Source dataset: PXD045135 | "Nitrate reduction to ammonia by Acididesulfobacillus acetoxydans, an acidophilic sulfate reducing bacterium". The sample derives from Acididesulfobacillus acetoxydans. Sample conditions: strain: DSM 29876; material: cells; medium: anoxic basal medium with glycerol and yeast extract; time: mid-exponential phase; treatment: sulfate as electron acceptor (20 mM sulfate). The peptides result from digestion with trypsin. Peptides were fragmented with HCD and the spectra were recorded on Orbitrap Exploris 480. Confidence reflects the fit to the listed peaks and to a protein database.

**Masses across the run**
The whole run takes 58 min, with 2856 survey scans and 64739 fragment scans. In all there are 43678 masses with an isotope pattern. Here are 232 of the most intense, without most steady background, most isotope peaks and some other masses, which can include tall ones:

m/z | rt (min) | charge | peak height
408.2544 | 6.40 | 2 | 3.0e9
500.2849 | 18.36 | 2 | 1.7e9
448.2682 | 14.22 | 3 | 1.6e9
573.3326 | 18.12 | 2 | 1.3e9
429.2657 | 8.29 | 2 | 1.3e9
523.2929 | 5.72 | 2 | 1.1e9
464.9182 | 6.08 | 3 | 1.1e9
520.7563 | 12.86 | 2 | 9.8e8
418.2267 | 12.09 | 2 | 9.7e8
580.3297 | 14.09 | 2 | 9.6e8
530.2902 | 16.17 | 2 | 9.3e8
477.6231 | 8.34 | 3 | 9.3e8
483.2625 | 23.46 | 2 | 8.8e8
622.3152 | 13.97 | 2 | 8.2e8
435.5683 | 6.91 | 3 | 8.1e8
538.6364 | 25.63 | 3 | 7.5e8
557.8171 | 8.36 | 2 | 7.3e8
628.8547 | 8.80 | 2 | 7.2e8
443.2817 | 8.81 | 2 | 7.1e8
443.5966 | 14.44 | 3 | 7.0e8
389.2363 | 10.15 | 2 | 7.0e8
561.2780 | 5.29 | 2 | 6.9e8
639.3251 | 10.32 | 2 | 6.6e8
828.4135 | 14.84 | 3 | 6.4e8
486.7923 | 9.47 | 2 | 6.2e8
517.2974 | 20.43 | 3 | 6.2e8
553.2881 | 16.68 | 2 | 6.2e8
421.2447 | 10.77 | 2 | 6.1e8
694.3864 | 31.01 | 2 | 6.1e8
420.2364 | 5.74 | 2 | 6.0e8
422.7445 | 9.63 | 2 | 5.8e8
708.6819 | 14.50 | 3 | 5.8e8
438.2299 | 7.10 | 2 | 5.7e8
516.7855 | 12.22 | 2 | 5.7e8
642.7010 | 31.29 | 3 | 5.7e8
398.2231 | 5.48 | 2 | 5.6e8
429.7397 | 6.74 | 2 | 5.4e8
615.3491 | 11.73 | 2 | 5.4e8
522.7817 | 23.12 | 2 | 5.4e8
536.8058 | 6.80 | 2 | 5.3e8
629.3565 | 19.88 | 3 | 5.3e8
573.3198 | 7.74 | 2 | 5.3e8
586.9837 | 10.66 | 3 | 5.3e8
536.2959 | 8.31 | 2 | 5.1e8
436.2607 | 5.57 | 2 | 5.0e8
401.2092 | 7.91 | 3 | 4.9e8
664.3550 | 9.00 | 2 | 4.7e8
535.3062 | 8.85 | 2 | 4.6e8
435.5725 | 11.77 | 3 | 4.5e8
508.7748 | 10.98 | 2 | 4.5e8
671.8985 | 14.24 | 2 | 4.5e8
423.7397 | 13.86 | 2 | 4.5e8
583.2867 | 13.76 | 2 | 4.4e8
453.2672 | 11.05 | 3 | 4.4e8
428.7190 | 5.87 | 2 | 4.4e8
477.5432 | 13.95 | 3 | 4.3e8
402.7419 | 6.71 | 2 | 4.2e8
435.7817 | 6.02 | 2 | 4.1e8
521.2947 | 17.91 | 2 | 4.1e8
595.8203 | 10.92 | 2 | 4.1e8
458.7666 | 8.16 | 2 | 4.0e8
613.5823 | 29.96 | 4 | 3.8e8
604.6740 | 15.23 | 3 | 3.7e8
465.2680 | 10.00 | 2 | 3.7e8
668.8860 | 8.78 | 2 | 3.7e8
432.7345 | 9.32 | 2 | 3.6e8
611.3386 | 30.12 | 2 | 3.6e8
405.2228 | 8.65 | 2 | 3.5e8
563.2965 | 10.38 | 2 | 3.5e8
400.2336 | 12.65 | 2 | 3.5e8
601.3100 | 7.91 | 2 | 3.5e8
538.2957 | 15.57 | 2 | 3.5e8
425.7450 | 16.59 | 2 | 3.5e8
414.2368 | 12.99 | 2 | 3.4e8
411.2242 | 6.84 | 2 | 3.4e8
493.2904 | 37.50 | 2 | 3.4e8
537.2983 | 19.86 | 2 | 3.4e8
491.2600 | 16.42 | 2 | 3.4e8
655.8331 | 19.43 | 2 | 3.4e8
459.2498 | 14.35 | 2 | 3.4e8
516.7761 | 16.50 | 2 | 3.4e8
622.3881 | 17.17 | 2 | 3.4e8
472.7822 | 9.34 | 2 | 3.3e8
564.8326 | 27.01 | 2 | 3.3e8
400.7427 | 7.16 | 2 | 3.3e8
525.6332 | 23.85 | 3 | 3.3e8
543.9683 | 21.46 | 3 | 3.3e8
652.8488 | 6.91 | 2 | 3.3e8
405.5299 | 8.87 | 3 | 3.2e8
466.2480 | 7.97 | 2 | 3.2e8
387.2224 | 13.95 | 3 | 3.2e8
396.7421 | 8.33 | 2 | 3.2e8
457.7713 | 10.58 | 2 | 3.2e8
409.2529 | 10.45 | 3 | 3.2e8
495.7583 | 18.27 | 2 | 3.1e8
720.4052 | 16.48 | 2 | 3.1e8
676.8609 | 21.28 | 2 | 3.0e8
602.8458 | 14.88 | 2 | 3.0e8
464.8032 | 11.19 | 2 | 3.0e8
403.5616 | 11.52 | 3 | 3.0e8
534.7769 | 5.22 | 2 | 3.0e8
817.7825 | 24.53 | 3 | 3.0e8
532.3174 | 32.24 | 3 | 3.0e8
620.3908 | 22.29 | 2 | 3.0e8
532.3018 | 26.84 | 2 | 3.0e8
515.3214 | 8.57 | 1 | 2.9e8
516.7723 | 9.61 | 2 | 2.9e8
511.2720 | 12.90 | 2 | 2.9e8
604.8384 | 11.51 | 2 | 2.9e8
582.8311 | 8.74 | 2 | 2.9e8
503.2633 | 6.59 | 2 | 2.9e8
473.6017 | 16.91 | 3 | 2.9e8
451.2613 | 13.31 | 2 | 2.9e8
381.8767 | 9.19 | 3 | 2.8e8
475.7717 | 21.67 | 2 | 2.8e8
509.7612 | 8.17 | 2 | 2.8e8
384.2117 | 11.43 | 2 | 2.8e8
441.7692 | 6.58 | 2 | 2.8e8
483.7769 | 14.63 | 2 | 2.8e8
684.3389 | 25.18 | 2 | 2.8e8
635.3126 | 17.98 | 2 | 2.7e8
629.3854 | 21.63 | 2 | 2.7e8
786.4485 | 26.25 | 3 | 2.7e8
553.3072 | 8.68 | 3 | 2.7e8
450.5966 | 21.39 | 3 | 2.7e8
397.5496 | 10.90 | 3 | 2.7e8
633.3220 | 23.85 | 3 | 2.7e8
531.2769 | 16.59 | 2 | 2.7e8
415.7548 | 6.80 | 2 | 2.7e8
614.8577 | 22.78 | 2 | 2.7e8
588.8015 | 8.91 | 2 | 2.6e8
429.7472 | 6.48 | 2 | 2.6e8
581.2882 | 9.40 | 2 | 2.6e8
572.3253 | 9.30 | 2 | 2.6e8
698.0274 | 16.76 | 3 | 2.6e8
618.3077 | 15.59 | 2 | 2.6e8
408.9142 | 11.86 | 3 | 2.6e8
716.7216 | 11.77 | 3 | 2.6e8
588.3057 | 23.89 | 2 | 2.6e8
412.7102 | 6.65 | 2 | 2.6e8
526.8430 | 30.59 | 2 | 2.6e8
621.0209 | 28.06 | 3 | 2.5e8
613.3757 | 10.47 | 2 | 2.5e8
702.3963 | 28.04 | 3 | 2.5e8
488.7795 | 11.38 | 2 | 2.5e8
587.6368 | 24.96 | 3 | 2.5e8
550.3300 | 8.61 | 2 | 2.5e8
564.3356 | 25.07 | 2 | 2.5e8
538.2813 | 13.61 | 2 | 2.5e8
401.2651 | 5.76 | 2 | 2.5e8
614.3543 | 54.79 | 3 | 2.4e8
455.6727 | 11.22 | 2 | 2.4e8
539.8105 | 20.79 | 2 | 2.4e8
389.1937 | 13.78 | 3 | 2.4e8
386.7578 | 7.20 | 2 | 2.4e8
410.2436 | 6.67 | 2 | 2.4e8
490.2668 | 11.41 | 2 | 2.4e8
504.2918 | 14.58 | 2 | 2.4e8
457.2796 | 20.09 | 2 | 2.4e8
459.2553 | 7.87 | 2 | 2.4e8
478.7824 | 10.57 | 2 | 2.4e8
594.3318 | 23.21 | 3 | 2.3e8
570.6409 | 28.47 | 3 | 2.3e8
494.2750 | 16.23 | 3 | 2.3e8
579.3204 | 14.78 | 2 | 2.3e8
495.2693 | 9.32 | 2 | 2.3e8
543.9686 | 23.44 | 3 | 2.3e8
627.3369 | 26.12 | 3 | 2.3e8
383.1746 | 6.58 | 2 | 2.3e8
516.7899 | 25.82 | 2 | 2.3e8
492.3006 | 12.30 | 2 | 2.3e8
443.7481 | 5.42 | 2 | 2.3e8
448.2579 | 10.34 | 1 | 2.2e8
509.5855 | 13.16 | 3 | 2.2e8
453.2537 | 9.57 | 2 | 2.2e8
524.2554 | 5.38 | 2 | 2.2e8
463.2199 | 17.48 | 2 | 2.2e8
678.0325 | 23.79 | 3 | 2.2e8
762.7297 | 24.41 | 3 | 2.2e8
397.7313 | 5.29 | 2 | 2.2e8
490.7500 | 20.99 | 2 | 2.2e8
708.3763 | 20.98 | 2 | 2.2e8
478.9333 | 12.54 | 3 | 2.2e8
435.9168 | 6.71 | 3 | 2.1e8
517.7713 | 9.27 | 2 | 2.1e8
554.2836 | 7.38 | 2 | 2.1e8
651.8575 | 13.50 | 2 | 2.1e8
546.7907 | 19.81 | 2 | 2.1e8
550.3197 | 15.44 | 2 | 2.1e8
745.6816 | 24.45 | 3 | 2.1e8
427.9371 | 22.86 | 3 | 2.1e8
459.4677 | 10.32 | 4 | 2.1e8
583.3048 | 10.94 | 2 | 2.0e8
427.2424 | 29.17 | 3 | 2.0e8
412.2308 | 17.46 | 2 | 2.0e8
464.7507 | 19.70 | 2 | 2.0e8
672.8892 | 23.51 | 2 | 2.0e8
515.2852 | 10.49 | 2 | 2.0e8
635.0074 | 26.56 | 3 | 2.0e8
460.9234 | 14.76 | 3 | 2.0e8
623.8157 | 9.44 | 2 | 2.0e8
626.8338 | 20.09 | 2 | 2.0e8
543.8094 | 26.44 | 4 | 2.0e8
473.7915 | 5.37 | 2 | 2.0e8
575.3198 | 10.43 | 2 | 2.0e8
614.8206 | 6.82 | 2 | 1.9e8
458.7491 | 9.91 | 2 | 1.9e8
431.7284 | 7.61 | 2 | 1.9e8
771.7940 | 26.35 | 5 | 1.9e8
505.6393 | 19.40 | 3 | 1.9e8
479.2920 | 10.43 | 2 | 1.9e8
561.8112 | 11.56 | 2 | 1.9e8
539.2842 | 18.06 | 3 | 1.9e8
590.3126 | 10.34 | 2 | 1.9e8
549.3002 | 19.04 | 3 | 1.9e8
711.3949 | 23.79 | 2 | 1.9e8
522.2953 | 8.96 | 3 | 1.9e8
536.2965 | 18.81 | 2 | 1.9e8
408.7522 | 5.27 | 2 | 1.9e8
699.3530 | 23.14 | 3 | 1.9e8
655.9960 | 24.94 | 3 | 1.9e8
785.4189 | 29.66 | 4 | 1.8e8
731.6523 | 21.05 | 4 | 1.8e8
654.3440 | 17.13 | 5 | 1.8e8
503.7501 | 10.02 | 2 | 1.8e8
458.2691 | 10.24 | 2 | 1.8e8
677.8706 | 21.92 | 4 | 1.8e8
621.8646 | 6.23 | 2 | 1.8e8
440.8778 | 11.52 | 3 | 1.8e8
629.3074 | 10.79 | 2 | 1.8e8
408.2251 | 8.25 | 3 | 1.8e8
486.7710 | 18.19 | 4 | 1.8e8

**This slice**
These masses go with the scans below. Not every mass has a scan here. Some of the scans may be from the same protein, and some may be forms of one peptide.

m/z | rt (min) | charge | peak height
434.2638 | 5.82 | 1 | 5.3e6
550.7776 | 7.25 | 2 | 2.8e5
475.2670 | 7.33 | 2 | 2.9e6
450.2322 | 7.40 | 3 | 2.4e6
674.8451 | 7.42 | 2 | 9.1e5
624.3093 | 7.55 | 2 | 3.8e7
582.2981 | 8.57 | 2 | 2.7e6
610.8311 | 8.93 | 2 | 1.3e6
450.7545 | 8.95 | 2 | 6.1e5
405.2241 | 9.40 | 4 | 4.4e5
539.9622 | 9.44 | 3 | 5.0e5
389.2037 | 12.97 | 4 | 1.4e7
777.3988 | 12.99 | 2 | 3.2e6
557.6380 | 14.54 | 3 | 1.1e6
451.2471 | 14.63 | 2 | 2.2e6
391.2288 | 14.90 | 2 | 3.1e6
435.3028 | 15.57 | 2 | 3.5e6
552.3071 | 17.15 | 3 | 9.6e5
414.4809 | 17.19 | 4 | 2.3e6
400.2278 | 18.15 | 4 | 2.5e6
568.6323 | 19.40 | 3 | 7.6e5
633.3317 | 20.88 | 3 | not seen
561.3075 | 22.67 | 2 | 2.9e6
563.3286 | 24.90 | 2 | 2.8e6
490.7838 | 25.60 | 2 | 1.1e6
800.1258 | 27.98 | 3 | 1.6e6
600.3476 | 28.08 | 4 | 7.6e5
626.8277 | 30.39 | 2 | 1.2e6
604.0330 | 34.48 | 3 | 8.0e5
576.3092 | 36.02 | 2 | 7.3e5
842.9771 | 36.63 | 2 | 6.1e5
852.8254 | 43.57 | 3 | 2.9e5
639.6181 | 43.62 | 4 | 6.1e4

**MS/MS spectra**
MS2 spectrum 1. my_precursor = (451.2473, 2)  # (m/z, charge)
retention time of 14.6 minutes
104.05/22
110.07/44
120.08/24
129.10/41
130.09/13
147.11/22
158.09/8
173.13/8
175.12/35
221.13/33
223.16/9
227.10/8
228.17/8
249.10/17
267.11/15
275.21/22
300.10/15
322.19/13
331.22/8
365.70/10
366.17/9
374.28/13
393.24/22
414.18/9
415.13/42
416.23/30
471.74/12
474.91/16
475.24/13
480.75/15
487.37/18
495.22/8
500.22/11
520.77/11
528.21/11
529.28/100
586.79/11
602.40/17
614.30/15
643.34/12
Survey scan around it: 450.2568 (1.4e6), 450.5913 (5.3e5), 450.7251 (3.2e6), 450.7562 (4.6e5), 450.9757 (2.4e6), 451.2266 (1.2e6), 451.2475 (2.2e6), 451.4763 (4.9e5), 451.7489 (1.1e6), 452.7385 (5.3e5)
Assigned peaks: 147.11 y1 +K, 275.21 y2 +K, 374.28 y3 +V, 487.37 y4 +L, 602.40 y5 +D, 300.10 b3 +[Gln->pyro-Glu]-QGM, 415.13 b4 +D, 528.21 b5 +L, 129.10 y1-H2O, 130.09 y1-NH3, 500.22 a5, 104.05 immonium M
Rank 1: [Gln->pyro-Glu]-QGMDLVKK
Chance of being right: 0.99
From: PrkA serine protein kinase C-terminal domain (DEACI_1900, A0A8S0XBH5)

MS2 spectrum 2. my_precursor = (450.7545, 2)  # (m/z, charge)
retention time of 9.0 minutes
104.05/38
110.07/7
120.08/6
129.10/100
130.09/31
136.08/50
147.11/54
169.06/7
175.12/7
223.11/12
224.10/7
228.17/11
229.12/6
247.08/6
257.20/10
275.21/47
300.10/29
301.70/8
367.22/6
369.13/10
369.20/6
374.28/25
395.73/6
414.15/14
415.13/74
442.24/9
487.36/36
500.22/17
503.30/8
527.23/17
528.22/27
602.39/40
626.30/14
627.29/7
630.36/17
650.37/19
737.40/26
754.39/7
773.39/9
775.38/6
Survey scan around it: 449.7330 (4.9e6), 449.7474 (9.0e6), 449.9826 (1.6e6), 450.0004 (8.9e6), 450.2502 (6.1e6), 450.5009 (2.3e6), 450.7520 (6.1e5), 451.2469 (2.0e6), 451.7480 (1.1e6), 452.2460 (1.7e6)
Assigned peaks: nothing assigned
Rank 1: unassigned

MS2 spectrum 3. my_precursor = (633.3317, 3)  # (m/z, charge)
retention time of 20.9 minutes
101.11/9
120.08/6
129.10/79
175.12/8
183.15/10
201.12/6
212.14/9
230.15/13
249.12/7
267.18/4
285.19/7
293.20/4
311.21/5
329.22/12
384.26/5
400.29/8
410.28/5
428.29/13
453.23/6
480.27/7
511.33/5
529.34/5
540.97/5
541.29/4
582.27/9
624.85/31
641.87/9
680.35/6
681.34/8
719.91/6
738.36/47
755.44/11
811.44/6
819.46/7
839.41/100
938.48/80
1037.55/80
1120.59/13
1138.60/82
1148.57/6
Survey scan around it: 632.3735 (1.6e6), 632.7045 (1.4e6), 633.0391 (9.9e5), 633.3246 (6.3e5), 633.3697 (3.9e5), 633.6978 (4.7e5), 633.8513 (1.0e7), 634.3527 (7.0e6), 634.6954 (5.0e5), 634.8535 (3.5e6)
Assigned peaks: 175.12 y1 +R, 480.27 y4 +PHA, 680.35 y6 +AE, 811.44 y16²⁺, 249.12 a2, 101.11 immonium K, 120.08 immonium F
Rank 1: EFPGGKAFSSPLAEPHAR
Chance of being right: 0.60
From: Protein-glutamate methylesterase/protein-glutamine glutaminase (cheB, A0A8S0X171), if the peptide is right
Probably co-isolated: KTVVTGVEMFR/2 at m/z 633.85, with 230.15 b2, 329.22 b3, 428.29 b4, 453.23 y3, 582.27 y4, 681.34 y5, 738.36 y6, 839.41 y7, 938.48 y8, 1037.55 y9, 1138.60 y10

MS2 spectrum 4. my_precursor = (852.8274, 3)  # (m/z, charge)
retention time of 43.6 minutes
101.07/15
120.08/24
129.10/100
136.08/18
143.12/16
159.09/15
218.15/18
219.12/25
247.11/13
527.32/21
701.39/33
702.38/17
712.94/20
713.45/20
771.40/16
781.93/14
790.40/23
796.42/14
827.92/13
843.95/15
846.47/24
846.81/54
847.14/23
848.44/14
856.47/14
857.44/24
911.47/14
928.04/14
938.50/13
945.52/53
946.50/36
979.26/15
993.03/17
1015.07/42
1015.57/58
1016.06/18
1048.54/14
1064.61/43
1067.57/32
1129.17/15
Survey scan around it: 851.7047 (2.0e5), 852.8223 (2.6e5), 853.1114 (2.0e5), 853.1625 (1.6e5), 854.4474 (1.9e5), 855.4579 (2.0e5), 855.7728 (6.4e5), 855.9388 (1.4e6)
Assigned peaks: 218.15 y2 +AK, 701.39 y7, 848.44 y8 +F, 945.52 y9 +P, 856.47 y15²⁺, 1015.07 y18²⁺ +GLF, 1064.61 y19²⁺ +V, 527.32 b5, 712.94 b13²⁺, 928.04 b16²⁺ +WPF, 129.10 y1-H2O, 846.47 prec-H2O³⁺, 846.81 prec-NH3³⁺, 120.08 immonium F, 159.09 immonium W, 1015.57 y18²⁺ 13C
Rank 1: EGLKVGLFRPITIWPFPSGEIAK as its M+1 isotope
Chance of being right: 0.90
From: 2-oxoglutarate synthase subunit KorA (DEACI_2105, A0A8S0W394)

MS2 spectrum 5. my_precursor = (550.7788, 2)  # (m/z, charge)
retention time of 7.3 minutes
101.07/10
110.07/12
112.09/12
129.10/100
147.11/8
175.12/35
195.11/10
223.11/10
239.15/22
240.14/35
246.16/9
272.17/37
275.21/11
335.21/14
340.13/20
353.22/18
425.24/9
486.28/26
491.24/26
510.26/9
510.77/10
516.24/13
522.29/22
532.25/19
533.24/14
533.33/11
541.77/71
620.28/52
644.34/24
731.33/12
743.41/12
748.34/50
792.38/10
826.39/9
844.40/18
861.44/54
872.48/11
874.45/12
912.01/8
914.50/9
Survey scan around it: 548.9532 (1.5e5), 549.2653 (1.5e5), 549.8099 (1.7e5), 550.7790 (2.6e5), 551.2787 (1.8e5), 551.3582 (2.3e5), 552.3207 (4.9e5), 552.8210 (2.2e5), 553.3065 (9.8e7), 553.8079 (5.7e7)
Assigned peaks: 175.12 y1 +R, 272.17 y2 +P, 516.24 y4 +DE, 644.34 y5 +K, 743.41 y6 +V, 874.45 y7 +M, 340.13 b3-H2O, 541.77 prec-H2O²⁺, 112.09 immonium R-NH3
Rank 1: EPMVKDEPR
Chance of being right: 0.99
From: Major facilitator superfamily transporter (DEACI_0284, A0A8S0W1P3)

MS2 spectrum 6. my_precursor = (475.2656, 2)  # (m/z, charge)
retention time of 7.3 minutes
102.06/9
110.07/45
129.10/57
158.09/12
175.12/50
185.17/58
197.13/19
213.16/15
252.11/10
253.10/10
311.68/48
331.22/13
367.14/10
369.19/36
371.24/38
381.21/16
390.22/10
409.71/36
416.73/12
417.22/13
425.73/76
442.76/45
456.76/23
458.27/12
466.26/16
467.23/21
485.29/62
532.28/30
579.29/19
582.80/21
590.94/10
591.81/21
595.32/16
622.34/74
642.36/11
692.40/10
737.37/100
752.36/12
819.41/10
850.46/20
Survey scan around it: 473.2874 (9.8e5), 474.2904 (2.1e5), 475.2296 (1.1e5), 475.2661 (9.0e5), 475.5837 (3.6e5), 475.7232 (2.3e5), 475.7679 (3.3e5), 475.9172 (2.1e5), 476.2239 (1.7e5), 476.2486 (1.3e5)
Assigned peaks: 175.12 y1 +R, 371.24 y3 +PV, 485.29 y4 +N, 622.34 y5 +H, 311.68 y5²⁺, 737.37 y6 +D, 369.19 y6²⁺, 850.46 y7 +L, 425.73 y7²⁺, 213.16 b2 +VL, 579.29 b5 +DHN, 158.09 y1-NH3, 416.73 y7-H2O²⁺, 417.22 y7-NH3²⁺, 185.17 a2, 466.26 prec-H2O²⁺, 197.13 internal PV, 252.11 internal HN, 253.10 internal DH, 367.14 internal DHN, 110.07 immonium H
Rank 1: VLDHNPVR
Chance of being right: 0.99
From: DUF1847 domain-containing protein (DEACI_2565, A0A8S0WPG0)

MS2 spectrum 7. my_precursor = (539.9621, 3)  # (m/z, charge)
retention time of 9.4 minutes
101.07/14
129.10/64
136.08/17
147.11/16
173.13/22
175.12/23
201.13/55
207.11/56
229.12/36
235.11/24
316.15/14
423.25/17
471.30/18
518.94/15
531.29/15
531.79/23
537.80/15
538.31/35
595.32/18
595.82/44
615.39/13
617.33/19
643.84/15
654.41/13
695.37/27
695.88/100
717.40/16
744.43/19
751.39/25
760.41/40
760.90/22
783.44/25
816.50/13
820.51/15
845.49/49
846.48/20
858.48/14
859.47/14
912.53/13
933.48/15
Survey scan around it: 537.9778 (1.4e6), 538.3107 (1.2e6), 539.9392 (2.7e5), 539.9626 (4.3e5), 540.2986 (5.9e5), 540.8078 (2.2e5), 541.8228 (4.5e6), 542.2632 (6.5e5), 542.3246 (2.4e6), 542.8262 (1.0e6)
Assigned peaks: 175.12 y1 +R, 654.41 y5, 783.44 y6 +E, 537.80 y8²⁺ +YK, 595.32 y9²⁺ +D, 695.37 y11²⁺ +SI, 229.12 b2 +VE, 316.15 b3 +S, 751.39 y12-NH3²⁺, 201.13 a2, 136.08 immonium Y
Rank 1: VESIDYKETHKLR
Chance of being right: 0.99
From: Small ribosomal subunit protein bS18 (rpsR, A0A8S0W1R9)

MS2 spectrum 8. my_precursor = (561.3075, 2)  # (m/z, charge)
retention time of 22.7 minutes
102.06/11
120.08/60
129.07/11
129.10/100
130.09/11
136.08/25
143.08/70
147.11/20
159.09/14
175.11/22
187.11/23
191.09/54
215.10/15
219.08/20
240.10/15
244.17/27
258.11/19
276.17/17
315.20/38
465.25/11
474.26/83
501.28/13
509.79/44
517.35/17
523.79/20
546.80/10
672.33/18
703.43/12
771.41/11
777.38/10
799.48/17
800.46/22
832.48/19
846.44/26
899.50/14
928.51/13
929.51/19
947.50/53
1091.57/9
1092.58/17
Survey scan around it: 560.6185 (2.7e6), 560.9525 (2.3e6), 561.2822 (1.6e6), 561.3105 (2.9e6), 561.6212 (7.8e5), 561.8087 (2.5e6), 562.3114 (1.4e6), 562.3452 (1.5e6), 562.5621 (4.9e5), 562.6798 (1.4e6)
Assigned peaks: 175.11 y2 +VG, 846.44 y7, 276.17 b2 +FK, 517.35 b4 +KL, 703.43 b5 +W, 832.48 b6 +E, 947.50 b7 +D, 474.26 b7²⁺, 523.79 b8²⁺ +V, 465.25 b7-H2O²⁺, 102.06 immonium E, 120.08 immonium F, 159.09 immonium W
Rank 1: FKKLWEDVG
Chance of being right: 0.99
From: DegT/DnrJ/EryC1/StrS aminotransferase family (DEACI_2080, A0A8S0W5I1)
Probably co-isolated: SMEQIYEGAIKDPAK/3 at m/z 560.62, with 147.11 y1, 219.08 b2, 315.20 y3, 799.48 y8, 928.51 y9, 1091.57 y10

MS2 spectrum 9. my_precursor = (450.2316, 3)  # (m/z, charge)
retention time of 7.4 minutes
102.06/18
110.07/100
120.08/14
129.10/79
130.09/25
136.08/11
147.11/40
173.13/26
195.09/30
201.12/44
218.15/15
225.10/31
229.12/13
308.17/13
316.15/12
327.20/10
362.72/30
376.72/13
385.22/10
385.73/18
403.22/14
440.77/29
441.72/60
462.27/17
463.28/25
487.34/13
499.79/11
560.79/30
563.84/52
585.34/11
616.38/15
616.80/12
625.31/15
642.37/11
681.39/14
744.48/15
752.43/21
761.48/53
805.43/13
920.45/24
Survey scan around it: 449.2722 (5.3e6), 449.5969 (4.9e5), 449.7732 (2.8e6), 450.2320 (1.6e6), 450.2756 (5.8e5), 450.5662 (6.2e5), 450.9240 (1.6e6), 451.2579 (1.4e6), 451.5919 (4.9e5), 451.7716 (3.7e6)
Relative to scan 7, the neutral mass is about 269.19 Da lighter. The peaks in common include that scan's b2 and b3. Moved by the same mass, divided by the ion's charge: that scan's y5 to 385.22 (y3 here), y11²⁺ to 560.79 (y9²⁺ here).
Assigned peaks: 147.11 y1 +K, 385.22 y3 +TH, 642.37 y5 +KE, 805.43 y6 +Y, 403.22 y6²⁺, 920.45 y7 +D, 560.79 y9²⁺ +SI, 625.31 y10²⁺ +E, 229.12 b2 +VE, 316.15 b3 +S, 129.10 y1-H2O, 130.09 y1-NH3, 616.80 y10-NH3²⁺, 201.12 a2, 102.06 immonium E, 110.07 immonium H, 136.08 immonium Y
Rank 1: VESIDYKETHK
Chance of being right: 0.99
From: Small ribosomal subunit protein bS18 (rpsR, A0A8S0W1R9)

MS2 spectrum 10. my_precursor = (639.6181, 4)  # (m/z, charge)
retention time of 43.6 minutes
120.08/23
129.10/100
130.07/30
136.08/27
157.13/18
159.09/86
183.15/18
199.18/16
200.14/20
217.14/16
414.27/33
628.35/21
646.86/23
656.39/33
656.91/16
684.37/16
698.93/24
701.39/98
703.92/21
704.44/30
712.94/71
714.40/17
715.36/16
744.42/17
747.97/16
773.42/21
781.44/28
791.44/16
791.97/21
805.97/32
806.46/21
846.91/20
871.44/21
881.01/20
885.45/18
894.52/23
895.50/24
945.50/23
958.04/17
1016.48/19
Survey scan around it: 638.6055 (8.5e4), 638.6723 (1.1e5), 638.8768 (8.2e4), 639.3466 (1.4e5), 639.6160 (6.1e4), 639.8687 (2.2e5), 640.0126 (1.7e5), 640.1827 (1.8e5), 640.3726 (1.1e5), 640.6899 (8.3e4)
Assigned peaks: 701.39 y7, 945.50 y9 +PF, 656.39 b12²⁺, 712.94 b13²⁺ +I, 805.97 b14²⁺ +W, 129.10 y1-H2O, 200.14 y2-H2O, 703.92 b13-H2O²⁺, 120.08 immonium F, 159.09 immonium W
Rank 1: EGLKVGLFRPITIWPFPSGEIAK
Chance of being right: 0.60
From: 2-oxoglutarate synthase subunit KorA (DEACI_2105, A0A8S0W394), if the peptide is right

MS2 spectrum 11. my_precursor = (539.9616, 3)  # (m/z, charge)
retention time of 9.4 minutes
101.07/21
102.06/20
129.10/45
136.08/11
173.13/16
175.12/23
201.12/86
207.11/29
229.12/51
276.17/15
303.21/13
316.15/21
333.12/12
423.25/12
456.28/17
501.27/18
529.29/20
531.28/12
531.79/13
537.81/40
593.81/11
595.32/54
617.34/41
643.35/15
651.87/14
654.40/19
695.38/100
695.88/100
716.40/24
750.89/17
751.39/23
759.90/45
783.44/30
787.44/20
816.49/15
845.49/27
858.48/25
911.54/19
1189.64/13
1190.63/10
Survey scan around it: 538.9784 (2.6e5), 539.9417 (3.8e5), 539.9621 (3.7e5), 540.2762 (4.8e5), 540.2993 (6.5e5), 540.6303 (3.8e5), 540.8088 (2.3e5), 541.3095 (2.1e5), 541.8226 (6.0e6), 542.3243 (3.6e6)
Same precursor as scan 7 and at about the same time. The peaks in common include scan 7's b2, b3, y1, y5, y6, y8²⁺, y9²⁺ and y11²⁺.
Assigned peaks: 175.12 y1 +R, 654.40 y5, 783.44 y6 +E, 911.54 y7 +K, 456.28 y7²⁺, 537.81 y8²⁺ +Y, 1189.64 y9 +D, 595.32 y9²⁺, 651.87 y10²⁺ +I, 695.38 y11²⁺ +S, 759.90 y12²⁺ +E, 229.12 b2 +VE, 316.15 b3 +S, 529.29 y8-NH3²⁺, 643.35 y10-NH3²⁺, 750.89 y12-H2O²⁺, 751.39 y12-NH3²⁺, 201.12 a2, 102.06 immonium E, 136.08 immonium Y, 695.88 y11²⁺ 13C
Rank 1: VESIDYKETHKLR
Chance of being right: 0.99
From: Small ribosomal subunit protein bS18 (rpsR, A0A8S0W1R9)
Probably co-isolated: M[Oxidation]GQVEAQAAVNAEKR/3 at m/z 539.94, with 303.21 y2, 333.12 b3, 617.34 y5, 716.40 y6, 787.44 y7, 858.48 y8

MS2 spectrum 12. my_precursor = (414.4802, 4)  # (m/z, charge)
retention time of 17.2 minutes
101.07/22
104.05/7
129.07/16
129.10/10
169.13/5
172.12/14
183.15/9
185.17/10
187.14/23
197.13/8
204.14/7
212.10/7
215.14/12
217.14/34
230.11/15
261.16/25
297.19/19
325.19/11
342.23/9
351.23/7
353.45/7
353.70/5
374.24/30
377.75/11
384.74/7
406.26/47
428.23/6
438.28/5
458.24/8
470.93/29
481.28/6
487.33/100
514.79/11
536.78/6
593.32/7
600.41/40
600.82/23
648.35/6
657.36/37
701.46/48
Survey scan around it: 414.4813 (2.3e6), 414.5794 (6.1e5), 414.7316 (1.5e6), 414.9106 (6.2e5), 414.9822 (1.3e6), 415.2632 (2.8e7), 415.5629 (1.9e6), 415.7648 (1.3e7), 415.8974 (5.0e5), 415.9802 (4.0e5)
Assigned peaks: 600.82 y10²⁺, 657.36 y11²⁺ +L, 470.93 y12³⁺ +P, 353.45 y12⁴⁺, 129.10 y1-H2O, 648.35 y11-H2O²⁺, 217.14 a2, 104.05 immonium M, 353.70 y12⁴⁺ 13C
Rank 1: MIPLARPDITDREK
Chance of being right: 0.60
From: DegT/DnrJ/EryC1/StrS aminotransferase family (DEACI_2080, A0A8S0W5I1), if the peptide is right
Probably co-isolated: GATILLGGK/2 at m/z 415.26, with 129.07 b2, 204.14 y2, 230.11 b3, 261.16 y3, 374.24 y4, 487.33 y5, 600.41 y6, 701.46 y7

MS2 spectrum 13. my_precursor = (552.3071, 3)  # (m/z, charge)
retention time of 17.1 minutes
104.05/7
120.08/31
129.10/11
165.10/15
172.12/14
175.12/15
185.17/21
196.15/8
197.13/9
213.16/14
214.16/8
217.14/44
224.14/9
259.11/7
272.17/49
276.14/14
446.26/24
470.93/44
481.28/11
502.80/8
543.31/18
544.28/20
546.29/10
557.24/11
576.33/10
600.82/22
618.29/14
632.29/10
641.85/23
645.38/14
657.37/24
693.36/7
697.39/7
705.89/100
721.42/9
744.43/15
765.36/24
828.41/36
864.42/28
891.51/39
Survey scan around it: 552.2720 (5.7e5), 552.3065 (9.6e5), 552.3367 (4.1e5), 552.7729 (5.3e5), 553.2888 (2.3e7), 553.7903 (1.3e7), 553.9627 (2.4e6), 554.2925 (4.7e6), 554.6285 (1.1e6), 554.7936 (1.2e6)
Assigned peaks: 600.82 y10²⁺, 657.37 y11²⁺ +L, 705.89 y12²⁺ +P, 470.93 y12³⁺, 129.10 y1-H2O, 697.39 y12-NH3²⁺, 217.14 a2, 546.29 prec-H2O³⁺, 104.05 immonium M
Rank 1: MIPLARPDITDREK
Chance of being right: 0.60
From: DegT/DnrJ/EryC1/StrS aminotransferase family (DEACI_2080, A0A8S0W5I1), if the peptide is right

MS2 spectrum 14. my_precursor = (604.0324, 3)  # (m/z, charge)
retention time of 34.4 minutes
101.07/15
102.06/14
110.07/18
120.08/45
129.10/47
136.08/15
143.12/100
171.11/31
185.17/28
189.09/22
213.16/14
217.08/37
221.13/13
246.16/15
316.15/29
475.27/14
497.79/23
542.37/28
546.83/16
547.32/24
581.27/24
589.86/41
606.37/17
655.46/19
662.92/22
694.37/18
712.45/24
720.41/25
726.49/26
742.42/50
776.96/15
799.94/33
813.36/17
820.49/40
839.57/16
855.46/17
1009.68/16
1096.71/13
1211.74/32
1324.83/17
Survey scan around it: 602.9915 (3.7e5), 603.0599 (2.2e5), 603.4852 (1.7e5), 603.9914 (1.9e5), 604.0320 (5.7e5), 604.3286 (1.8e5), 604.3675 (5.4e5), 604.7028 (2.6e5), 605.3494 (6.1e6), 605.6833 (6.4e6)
Assigned peaks: 542.37 y5, 655.46 y6 +L, 726.49 y7 +A, 839.57 y8 +L, 1009.68 y10 +GL, 1096.71 y11 +S, 1211.74 y12 +D, 606.37 y12²⁺, 1324.83 y13 +L, 712.45 y14²⁺ +V, 820.49 y16²⁺ +SE, 171.11 b2 +AV, 129.10 y1-H2O, 143.12 a2, 185.17 internal VL-CO, 189.09 internal SE-CO, 213.16 internal VL, 217.08 internal SE, 316.15 internal VSE, 102.06 immonium E
Rank 1: AVSEVLDSGLLALGPKLK
Chance of being right: 0.99
From: DegT/DnrJ/EryC1/StrS aminotransferase family (DEACI_2080, A0A8S0W5I1)

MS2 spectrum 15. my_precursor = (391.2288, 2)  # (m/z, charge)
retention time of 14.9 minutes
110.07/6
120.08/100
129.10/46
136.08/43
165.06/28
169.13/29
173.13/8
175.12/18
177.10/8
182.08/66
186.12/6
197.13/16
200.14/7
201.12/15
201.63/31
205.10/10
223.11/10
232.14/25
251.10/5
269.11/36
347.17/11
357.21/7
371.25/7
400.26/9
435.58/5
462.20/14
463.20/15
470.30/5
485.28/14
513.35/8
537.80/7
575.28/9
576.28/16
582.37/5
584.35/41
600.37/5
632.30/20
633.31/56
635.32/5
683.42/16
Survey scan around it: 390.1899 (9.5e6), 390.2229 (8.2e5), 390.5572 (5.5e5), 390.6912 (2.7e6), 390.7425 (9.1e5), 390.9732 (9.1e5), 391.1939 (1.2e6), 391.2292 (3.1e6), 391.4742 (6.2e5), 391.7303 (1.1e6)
Assigned peaks: 182.08 y1 +Y, 269.11 y2 +S, 200.14 b2 +AK, 400.26 b4 +TV, 513.35 b5 +L, 600.37 b6 +S, 251.10 y2-H2O, 582.37 b6-H2O, 136.08 immonium Y
Rank 1: AKTVLSY
Chance of being right: 0.60
From: Proton/sulfate cotransporter 2 (DEACI_2650, A0A8S0WZJ1), if the peptide is right
Probably co-isolated: FGLDDGR/2 at m/z 390.19, with 175.12 y1, 205.10 b2, 232.14 y2, 347.17 y3, 462.20 y4, 575.28 y5, 632.30 y6

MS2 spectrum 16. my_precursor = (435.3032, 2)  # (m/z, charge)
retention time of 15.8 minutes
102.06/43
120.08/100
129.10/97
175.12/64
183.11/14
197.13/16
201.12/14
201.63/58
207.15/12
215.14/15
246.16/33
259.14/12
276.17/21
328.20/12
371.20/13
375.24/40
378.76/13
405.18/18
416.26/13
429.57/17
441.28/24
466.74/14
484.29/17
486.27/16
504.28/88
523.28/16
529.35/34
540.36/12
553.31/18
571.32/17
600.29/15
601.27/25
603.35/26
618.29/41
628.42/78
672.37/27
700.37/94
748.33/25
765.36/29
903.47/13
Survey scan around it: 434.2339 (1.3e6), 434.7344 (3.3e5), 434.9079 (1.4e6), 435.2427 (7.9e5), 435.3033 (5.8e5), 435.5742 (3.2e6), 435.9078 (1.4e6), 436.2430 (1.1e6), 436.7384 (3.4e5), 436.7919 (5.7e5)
Assigned peaks: 175.12 y1 +R, 246.16 y2 +A, 416.26 y4 +GI, 529.35 y5 +L, 628.42 y6 +V, 378.76 y7²⁺ +K
Rank 1: LKVLGIAR
Chance of being right: 0.99
From: Protein-glutamate methylesterase/protein-glutamine glutaminase (cheB, A0A8S0X171)
Probably co-isolated: VRDLSEVEVTR/3 at m/z 434.91, with 276.17 y2, 371.20 b3, 484.29 b4, 504.28 y4, 571.32 b5, 603.35 y5, 700.37 b6

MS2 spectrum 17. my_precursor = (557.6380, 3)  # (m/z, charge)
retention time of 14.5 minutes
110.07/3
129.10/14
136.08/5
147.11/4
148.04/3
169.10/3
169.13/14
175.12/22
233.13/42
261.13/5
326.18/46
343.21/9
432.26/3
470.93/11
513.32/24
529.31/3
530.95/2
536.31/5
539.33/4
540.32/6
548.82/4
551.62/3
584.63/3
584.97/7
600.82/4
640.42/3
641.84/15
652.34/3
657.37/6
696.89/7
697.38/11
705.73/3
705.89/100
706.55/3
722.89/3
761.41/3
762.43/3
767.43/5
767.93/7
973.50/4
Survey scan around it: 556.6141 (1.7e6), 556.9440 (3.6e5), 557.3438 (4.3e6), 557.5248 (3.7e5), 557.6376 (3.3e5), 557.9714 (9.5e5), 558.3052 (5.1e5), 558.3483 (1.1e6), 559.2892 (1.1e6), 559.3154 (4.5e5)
Assigned peaks: 147.11 y1 +K, 432.26 y3 +RE, 761.41 y6 +ITD, 973.50 y8 +PD, 600.82 y10²⁺ +AR, 657.37 y11²⁺ +L, 705.89 y12²⁺ +P, 470.93 y12³⁺, 762.43 y13²⁺ +I, 261.13 b2 +M[Oxidation]I, 129.10 y1-H2O, 696.89 y12-H2O²⁺, 697.38 y12-NH3²⁺, 233.13 a2, 536.31 prec-CH4SO³⁺
Rank 1: M[Oxidation]IPLARPDITDREK
Chance of being right: 0.99
From: DegT/DnrJ/EryC1/StrS aminotransferase family (DEACI_2080, A0A8S0W5I1)

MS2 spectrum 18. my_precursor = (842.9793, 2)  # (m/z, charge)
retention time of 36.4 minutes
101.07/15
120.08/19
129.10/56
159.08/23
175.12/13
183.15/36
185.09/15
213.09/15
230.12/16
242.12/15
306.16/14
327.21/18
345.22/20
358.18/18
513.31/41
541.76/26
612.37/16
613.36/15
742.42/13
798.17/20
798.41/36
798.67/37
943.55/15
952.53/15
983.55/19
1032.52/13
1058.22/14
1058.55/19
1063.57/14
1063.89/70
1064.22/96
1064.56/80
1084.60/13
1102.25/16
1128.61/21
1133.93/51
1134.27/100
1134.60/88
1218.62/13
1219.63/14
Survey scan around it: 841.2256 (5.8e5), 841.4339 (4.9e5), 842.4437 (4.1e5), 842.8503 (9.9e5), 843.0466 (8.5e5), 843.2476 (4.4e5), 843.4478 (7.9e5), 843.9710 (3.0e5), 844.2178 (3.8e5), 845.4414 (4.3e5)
Assigned peaks: nothing assigned
Rank 1: no reliable match

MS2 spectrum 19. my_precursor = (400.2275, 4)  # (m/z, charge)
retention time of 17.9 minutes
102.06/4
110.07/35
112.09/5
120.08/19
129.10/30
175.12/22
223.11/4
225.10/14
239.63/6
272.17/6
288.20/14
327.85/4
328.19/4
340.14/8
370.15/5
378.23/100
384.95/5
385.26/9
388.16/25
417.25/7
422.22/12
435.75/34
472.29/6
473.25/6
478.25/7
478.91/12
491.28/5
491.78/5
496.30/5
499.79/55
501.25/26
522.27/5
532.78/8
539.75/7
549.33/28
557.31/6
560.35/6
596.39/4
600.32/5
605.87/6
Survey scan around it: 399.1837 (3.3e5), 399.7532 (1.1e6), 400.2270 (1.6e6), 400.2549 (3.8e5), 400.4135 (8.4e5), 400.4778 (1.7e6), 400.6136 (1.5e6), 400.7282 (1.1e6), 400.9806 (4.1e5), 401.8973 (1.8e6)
Assigned peaks: 175.12 y1 +R, 272.17 y2 +P, 385.26 y3 +I, 378.23 y6²⁺ +VRD, 435.75 y7²⁺ +D, 499.79 y8²⁺ +K, 549.33 y9²⁺ +V, 605.87 y10²⁺ +L, 225.10 b2 +HS, 388.16 b3 +Y, 501.25 b4 +L, 600.32 b5 +V, 422.22 b7²⁺ +KD, 491.28 y8-NH3²⁺, 370.15 b3-H2O, 110.07 immonium H, 112.09 immonium R-NH3, 491.78 y8-NH3²⁺ 13C
Rank 1: HSYLVKDVRDIPR
Chance of being right: 0.99
From: Acetolactate synthase (DEACI_2331, A0A8S0WP40)

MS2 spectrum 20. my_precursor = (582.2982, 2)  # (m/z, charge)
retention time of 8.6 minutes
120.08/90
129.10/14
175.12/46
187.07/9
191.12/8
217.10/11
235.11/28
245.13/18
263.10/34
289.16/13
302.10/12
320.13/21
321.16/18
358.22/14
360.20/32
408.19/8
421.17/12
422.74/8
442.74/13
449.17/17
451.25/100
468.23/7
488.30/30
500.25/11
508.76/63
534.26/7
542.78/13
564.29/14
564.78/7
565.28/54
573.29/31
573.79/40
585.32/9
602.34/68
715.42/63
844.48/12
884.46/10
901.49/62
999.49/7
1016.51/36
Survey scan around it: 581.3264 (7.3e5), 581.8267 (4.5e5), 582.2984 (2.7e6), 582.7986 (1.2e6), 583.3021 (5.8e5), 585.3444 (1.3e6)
Assigned peaks: 175.12 y1 +R, 289.16 y2 +N, 360.20 y3 +A, 488.30 y4 +K, 602.34 y5 +N, 715.42 y6 +L, 358.22 y6²⁺, 844.48 y7 +E, 422.74 y7²⁺, 901.49 y8 +G, 451.25 y8²⁺, 1016.51 y9 +D, 508.76 y9²⁺, 263.10 b2 +FD, 320.13 b3 +G, 449.17 b4 +E, 585.32 y5-NH3, 884.46 y8-NH3, 442.74 y8-NH3²⁺, 999.49 y9-NH3, 500.25 y9-NH3²⁺, 235.11 a2, 421.17 a4, 573.29 prec-H2O²⁺, 573.79 prec-NH3²⁺, 187.07 internal GE, 302.10 internal DGE, 120.08 immonium F
Rank 1: FDGELNKANR
Chance of being right: 0.99
From: PrkA serine protein kinase C-terminal domain (DEACI_1900, A0A8S0XBH5)

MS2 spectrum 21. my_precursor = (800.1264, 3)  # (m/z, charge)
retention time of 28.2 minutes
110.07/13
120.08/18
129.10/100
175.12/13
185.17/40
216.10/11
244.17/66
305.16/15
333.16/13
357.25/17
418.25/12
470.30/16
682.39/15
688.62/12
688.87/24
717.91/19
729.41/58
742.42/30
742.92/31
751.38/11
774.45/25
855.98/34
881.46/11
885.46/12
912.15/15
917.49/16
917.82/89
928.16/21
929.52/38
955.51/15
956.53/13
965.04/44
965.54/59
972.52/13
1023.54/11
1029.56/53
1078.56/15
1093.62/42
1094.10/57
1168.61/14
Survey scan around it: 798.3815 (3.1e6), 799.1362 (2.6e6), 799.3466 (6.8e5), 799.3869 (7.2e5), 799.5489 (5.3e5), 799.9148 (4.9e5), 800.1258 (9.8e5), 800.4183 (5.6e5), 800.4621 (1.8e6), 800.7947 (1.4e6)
Assigned peaks: 244.17 y2 +PK, 357.25 y3 +L, 682.39 y14²⁺, 717.91 y15²⁺ +A, 774.45 y16²⁺ +I, 855.98 y17²⁺ +Y, 929.52 y18²⁺ +F, 965.04 y19²⁺ +A, 1029.56 y20²⁺ +E, 1093.62 y21²⁺ +K, 729.41 y21³⁺, 470.30 b4, 129.10 y1-H2O, 418.25 y8-NH3²⁺, 956.53 y19-NH3²⁺, 185.17 a2, 216.10 internal AGS, 120.08 immonium F, 965.54 y19²⁺ 13C
Rank 1: IVKEAFYIAGSGRPGPVAIDLPK
Chance of being right: 0.90
From: Acetolactate synthase (DEACI_2331, A0A8S0WP40)

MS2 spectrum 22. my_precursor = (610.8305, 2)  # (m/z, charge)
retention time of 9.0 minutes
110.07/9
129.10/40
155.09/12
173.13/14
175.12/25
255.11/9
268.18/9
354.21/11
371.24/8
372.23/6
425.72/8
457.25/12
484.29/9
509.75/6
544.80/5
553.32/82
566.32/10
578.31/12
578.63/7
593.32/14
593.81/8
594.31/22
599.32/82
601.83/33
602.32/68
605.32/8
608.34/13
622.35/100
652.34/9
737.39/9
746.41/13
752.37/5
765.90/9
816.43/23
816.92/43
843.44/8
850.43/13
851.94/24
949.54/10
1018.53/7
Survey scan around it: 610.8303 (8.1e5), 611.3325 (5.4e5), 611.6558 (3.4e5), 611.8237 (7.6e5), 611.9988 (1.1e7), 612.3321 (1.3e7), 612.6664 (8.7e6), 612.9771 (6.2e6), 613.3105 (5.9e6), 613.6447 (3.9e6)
Compared with scan 6, this peptide measures about 271.13 Da heavier. Shared peaks include that scan's y1, y3 and y5. Shifted by that mass: scan 6's b2 to 484.29 (b4 here).
Assigned peaks: 175.12 y1 +R, 371.24 y3 +PV, 622.35 y5 +HN, 949.54 y8 +VLD, 553.32 y9²⁺ +R, 484.29 b4, 599.32 b5 +D, 425.72 b7²⁺ +HN, 354.21 y3-NH3, 605.32 y5-NH3, 544.80 y9-NH3²⁺, 255.11 b2-NH3, 601.83 prec-H2O²⁺, 602.32 prec-NH3²⁺, 110.07 immonium H
Rank 1: DRVLDHNPVR
Chance of being right: 0.99
From: DUF1847 domain-containing protein (DEACI_2565, A0A8S0WPG0)

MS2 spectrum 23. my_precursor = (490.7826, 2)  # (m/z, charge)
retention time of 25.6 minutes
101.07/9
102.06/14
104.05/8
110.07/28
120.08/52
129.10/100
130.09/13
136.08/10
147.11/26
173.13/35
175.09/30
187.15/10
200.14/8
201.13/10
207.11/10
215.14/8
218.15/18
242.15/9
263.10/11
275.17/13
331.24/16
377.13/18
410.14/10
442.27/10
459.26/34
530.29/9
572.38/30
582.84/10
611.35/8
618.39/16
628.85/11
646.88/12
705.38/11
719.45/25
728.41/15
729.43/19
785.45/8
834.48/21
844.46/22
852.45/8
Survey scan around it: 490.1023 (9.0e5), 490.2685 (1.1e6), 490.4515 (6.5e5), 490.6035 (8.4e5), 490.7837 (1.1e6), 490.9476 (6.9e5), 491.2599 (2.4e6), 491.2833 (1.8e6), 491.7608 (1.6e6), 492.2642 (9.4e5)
Assigned peaks: 147.11 y1 +K, 852.45 y7, 129.10 y1-H2O, 130.09 y1-NH3, 102.06 immonium E, 136.08 immonium Y
Rank 1: KYVTERGK
Chance of being right: 0.50
From: Small ribosomal subunit protein bS18 (rpsR, A0A8S0W1R9), if the peptide is right
Probably co-isolated: M[Oxidation]DFLQLAK/2 at m/z 491.26, with 218.15 y2, 331.24 y3, 410.14 b3, 572.38 y5, 719.45 y6, 834.48 y7

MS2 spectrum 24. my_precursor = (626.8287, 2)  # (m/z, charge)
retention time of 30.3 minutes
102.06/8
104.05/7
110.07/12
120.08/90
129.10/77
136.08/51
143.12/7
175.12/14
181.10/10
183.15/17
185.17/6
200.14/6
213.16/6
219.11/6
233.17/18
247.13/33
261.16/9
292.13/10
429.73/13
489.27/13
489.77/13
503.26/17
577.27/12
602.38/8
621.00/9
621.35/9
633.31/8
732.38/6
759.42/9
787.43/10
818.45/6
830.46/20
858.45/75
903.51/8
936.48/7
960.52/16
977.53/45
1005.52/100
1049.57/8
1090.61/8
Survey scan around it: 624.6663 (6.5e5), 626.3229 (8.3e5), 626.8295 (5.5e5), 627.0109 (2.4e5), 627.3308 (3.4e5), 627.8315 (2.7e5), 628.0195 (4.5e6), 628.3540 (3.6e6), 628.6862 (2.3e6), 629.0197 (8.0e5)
Assigned peaks: nothing assigned
Rank 1: none found

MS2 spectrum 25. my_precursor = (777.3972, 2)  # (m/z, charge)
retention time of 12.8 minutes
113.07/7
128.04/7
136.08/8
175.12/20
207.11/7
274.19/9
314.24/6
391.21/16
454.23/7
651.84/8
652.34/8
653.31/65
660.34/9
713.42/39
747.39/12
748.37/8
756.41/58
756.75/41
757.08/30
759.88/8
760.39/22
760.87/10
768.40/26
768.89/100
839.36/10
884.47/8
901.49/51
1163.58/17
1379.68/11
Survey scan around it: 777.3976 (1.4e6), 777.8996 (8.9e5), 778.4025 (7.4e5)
Compared with scan 20, the neutral mass is about 390.20 Da heavier. Shared peaks include that scan's y1 and y8. Moved by the same mass: that scan's b2 to 653.31 (b5 here), b4 to 839.36 (b7 here).
Assigned peaks: 175.12 y1 +R, 901.49 y8, 1163.58 y10 +FD, 660.34 y11²⁺ +R, 391.21 b3 +AYR, 653.31 b5 +FD, 839.36 b7 +GE, 1379.68 b12, 884.47 y8-NH3, 651.84 y11-NH3²⁺, 207.11 a2, 768.40 prec-H2O²⁺, 768.89 prec-NH3²⁺, 136.08 immonium Y, 652.34 y11-NH3²⁺ 13C
Rank 1: AYRFDGELNKANR
Chance of being right: 0.90
From: PrkA serine protein kinase C-terminal domain (DEACI_1900, A0A8S0XBH5)

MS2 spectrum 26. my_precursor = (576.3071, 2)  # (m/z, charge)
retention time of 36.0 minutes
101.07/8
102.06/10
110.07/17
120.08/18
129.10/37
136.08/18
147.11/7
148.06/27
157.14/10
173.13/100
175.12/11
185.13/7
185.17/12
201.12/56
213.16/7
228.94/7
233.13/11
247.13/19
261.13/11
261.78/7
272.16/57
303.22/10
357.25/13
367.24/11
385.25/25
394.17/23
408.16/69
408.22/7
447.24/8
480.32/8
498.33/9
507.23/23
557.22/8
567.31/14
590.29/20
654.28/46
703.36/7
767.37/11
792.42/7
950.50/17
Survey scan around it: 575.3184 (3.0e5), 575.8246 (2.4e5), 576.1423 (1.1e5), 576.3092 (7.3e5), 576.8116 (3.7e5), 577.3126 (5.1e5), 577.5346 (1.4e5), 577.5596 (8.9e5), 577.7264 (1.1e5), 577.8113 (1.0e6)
Assigned peaks: 148.06 y1 +E, 247.13 y2 +V, 394.17 y3 +M[Oxidation], 557.22 y4 +Y, 654.28 y5 +P, 767.37 y6 +L, 201.12 b2 +SI, 272.16 b3 +A, 385.25 b4 +L, 498.33 b5 +L, 590.29 y5-CH4SO, 367.24 b4-H2O, 480.32 b5-H2O, 173.13 a2, 357.25 a4, 567.31 prec-H2O²⁺, 157.14 internal IA-CO, 185.13 internal IA, 233.13 internal PY-CO, 261.13 internal PY, 408.16 internal PYM[Oxidation], 507.23 internal PYM[Oxidation]V, 102.06 immonium E, 136.08 immonium Y
Rank 1: SIALLPYM[Oxidation]VE
Chance of being right: 0.99
From: Small ribosomal subunit protein bS18 (rpsR, A0A8S0W1R9)

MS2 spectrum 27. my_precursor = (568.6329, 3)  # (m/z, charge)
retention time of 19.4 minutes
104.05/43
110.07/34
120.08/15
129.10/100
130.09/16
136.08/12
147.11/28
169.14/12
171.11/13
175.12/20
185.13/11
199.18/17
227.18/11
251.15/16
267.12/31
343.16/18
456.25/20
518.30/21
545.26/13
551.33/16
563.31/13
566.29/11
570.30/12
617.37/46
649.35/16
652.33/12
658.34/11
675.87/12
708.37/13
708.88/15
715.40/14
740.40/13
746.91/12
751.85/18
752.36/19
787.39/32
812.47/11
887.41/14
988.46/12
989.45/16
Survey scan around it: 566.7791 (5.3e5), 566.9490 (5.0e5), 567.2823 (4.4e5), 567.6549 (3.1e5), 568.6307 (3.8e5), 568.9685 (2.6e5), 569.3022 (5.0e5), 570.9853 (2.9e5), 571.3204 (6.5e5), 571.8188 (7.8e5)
Assigned peaks: 147.11 y1 +K, 518.30 y4 +DQK, 617.37 y5 +V, 545.26 b4, 658.34 b5 +L, 887.41 b8 +GGD, 988.46 b9 +T, 129.10 y1-H2O, 130.09 y1-NH3, 267.12 a2, 343.16 internal VDQ, 104.05 immonium M, 110.07 immonium H, 136.08 immonium Y
Rank 1: MYLHLGGDTVVDQKK
Chance of being right: 0.99
From: DUF370 domain-containing protein (DEACI_0454, A0A8S0Y1Q9)

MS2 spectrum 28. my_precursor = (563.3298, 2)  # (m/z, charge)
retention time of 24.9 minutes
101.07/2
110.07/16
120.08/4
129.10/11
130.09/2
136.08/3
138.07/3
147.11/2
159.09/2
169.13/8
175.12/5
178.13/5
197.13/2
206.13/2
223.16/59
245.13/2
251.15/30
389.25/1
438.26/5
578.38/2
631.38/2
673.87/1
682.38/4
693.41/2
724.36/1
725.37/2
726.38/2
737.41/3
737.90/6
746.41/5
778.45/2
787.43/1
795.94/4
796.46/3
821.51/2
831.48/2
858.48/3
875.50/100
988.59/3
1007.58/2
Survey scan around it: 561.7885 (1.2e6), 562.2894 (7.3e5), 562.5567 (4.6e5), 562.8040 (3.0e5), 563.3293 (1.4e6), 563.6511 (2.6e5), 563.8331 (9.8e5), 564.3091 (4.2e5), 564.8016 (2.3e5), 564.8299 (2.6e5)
Assigned peaks: 175.12 y1 +R, 389.25 y3 +TI, 631.38 y5 +IE, 778.45 y6 +F, 875.50 y7 +P, 438.26 y7²⁺, 988.59 y8 +I, 251.15 b2 +HI, 737.41 b6, 858.48 y7-NH3, 223.16 a2, 245.13 internal PF, 110.07 immonium H, 120.08 immonium F
Rank 1: HIPFIETIR
Chance of being right: 0.99
From: Proton/sulfate cotransporter 2 (DEACI_2650, A0A8S0WZJ1)

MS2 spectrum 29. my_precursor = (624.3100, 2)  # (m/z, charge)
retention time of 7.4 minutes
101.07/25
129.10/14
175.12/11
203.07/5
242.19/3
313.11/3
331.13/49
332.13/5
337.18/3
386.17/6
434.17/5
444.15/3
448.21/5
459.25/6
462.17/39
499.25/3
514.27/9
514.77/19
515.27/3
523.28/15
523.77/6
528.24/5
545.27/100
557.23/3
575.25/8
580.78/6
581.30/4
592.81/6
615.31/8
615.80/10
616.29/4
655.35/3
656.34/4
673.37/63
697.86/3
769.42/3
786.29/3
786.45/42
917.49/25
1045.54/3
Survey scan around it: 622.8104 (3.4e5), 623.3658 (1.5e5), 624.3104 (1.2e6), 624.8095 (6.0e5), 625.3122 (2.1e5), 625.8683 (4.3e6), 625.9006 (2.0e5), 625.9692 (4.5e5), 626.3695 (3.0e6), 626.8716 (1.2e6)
Assigned peaks: 175.12 y1 +R, 448.21 y4 +GSE, 545.27 y5 +P, 673.37 y6 +K, 337.18 y6²⁺, 786.45 y7 +I, 917.49 y8 +M, 459.25 y8²⁺, 1045.54 y9 +Q, 523.28 y9²⁺, 580.78 y10²⁺ +D, 203.07 b2 +SD, 331.13 b3 +Q, 462.17 b4 +M, 575.25 b5 +I, 528.24 y5-NH3, 655.35 y6-H2O, 656.34 y6-NH3, 769.42 y7-NH3, 514.27 y9-H2O²⁺, 514.77 y9-NH3²⁺, 313.11 b3-H2O, 444.15 b4-H2O, 557.23 b5-H2O, 434.17 a4, 615.31 prec-H2O²⁺, 615.80 prec-NH3²⁺, 242.19 internal IK, 101.07 immonium Q
Rank 1: SDQMIKPGSER
Chance of being right: 0.99
From: Acetolactate synthase (DEACI_2331, A0A8S0WP40)

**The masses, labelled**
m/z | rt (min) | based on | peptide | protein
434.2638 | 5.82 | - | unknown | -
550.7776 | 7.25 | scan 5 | EPMVKDEPR | Major facilitator superfamily transporter (A0A8S0W1P3)
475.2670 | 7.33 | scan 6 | VLDHNPVR | DUF1847 domain-containing protein (A0A8S0WPG0)
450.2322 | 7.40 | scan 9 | VESIDYKETHK | rpsR
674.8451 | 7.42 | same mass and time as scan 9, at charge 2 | VESIDYKETHK | rpsR
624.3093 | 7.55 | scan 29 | SDQMIKPGSER | Acetolactate synthase (A0A8S0WP40)
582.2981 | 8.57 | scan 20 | FDGELNKANR | PrkA serine protein kinase C-terminal domain (A0A8S0XBH5)
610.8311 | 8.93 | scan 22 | DRVLDHNPVR | DUF1847 domain-containing protein (A0A8S0WPG0)
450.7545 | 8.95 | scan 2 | unknown | -
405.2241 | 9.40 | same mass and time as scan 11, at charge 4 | VESIDYKETHKLR | rpsR
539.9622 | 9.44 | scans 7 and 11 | VESIDYKETHKLR | rpsR
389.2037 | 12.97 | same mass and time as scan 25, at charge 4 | AYRFDGELNKANR | PrkA serine protein kinase C-terminal domain (A0A8S0XBH5)
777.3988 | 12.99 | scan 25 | AYRFDGELNKANR | PrkA serine protein kinase C-terminal domain (A0A8S0XBH5)
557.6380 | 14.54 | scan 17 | M[Oxidation]IPLARPDITDREK | DegT/DnrJ/EryC1/StrS aminotransferase family (A0A8S0W5I1)
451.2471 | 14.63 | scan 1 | [Gln->pyro-Glu]-QGMDLVKK | PrkA serine protein kinase C-terminal domain (A0A8S0XBH5)
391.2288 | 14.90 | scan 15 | AKTVLSY (uncertain) | Proton/sulfate cotransporter 2 (A0A8S0WZJ1), if the peptide is right
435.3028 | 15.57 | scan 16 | LKVLGIAR | cheB
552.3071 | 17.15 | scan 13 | MIPLARPDITDREK (uncertain) | DegT/DnrJ/EryC1/StrS aminotransferase family (A0A8S0W5I1), if the peptide is right
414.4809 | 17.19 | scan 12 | MIPLARPDITDREK (uncertain) | DegT/DnrJ/EryC1/StrS aminotransferase family (A0A8S0W5I1), if the peptide is right
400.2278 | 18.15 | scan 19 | HSYLVKDVRDIPR | Acetolactate synthase (A0A8S0WP40)
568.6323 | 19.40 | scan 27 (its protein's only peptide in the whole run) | MYLHLGGDTVVDQKK | DUF370 domain-containing protein (A0A8S0Y1Q9) (rests on one peptide)
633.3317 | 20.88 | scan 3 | EFPGGKAFSSPLAEPHAR (uncertain) | cheB, if the peptide is right
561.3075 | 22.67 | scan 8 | FKKLWEDVG | DegT/DnrJ/EryC1/StrS aminotransferase family (A0A8S0W5I1)
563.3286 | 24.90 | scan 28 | HIPFIETIR | Proton/sulfate cotransporter 2 (A0A8S0WZJ1)
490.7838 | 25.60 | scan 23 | KYVTERGK (uncertain) | rpsR, if the peptide is right
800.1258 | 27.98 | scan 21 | IVKEAFYIAGSGRPGPVAIDLPK | Acetolactate synthase (A0A8S0WP40)
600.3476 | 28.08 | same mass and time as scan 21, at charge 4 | IVKEAFYIAGSGRPGPVAIDLPK | Acetolactate synthase (A0A8S0WP40)
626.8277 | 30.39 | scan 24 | unknown | -
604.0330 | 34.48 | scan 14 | AVSEVLDSGLLALGPKLK | DegT/DnrJ/EryC1/StrS aminotransferase family (A0A8S0W5I1)
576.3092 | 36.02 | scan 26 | SIALLPYM[Oxidation]VE | rpsR
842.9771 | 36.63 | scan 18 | unknown | -
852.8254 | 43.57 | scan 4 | EGLKVGLFRPITIWPFPSGEIAK as its M+1 isotope | 2-oxoglutarate synthase subunit KorA (A0A8S0W394)
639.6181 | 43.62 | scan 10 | EGLKVGLFRPITIWPFPSGEIAK (uncertain) | 2-oxoglutarate synthase subunit KorA (A0A8S0W394), if the peptide is right

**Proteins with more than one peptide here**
- Scans 1, 20 and 25: 3 peptides of PrkA serine protein kinase C-terminal domain (DEACI_1900, A0A8S0XBH5). These scans cover residues 236-248 and 370-377 of its 633 residues.
- Scans 6 and 22: 2 peptides of DUF1847 domain-containing protein (DEACI_2565, A0A8S0WPG0). These scans cover residues 194-203 of its 207 residues.
- Scans 7, 9, 11 and 26: 3 peptides of Small ribosomal subunit protein bS18 (rpsR, A0A8S0W1R9). These scans cover residues 21-33 and 67-76 of its 76 residues. Scan 23 may belong here too.
- Scans 8, 14 and 17: 3 peptides of DegT/DnrJ/EryC1/StrS aminotransferase family (DEACI_2080, A0A8S0W5I1). These scans cover residues 1-14, 16-33 and 377-385 of its 385 residues. Scans 12 and 13 may belong here too.
- Scans 19, 21 and 29: 3 peptides of Acetolactate synthase (DEACI_2331, A0A8S0WP40). These scans cover residues 6-16 and 141-176 of its 568 residues.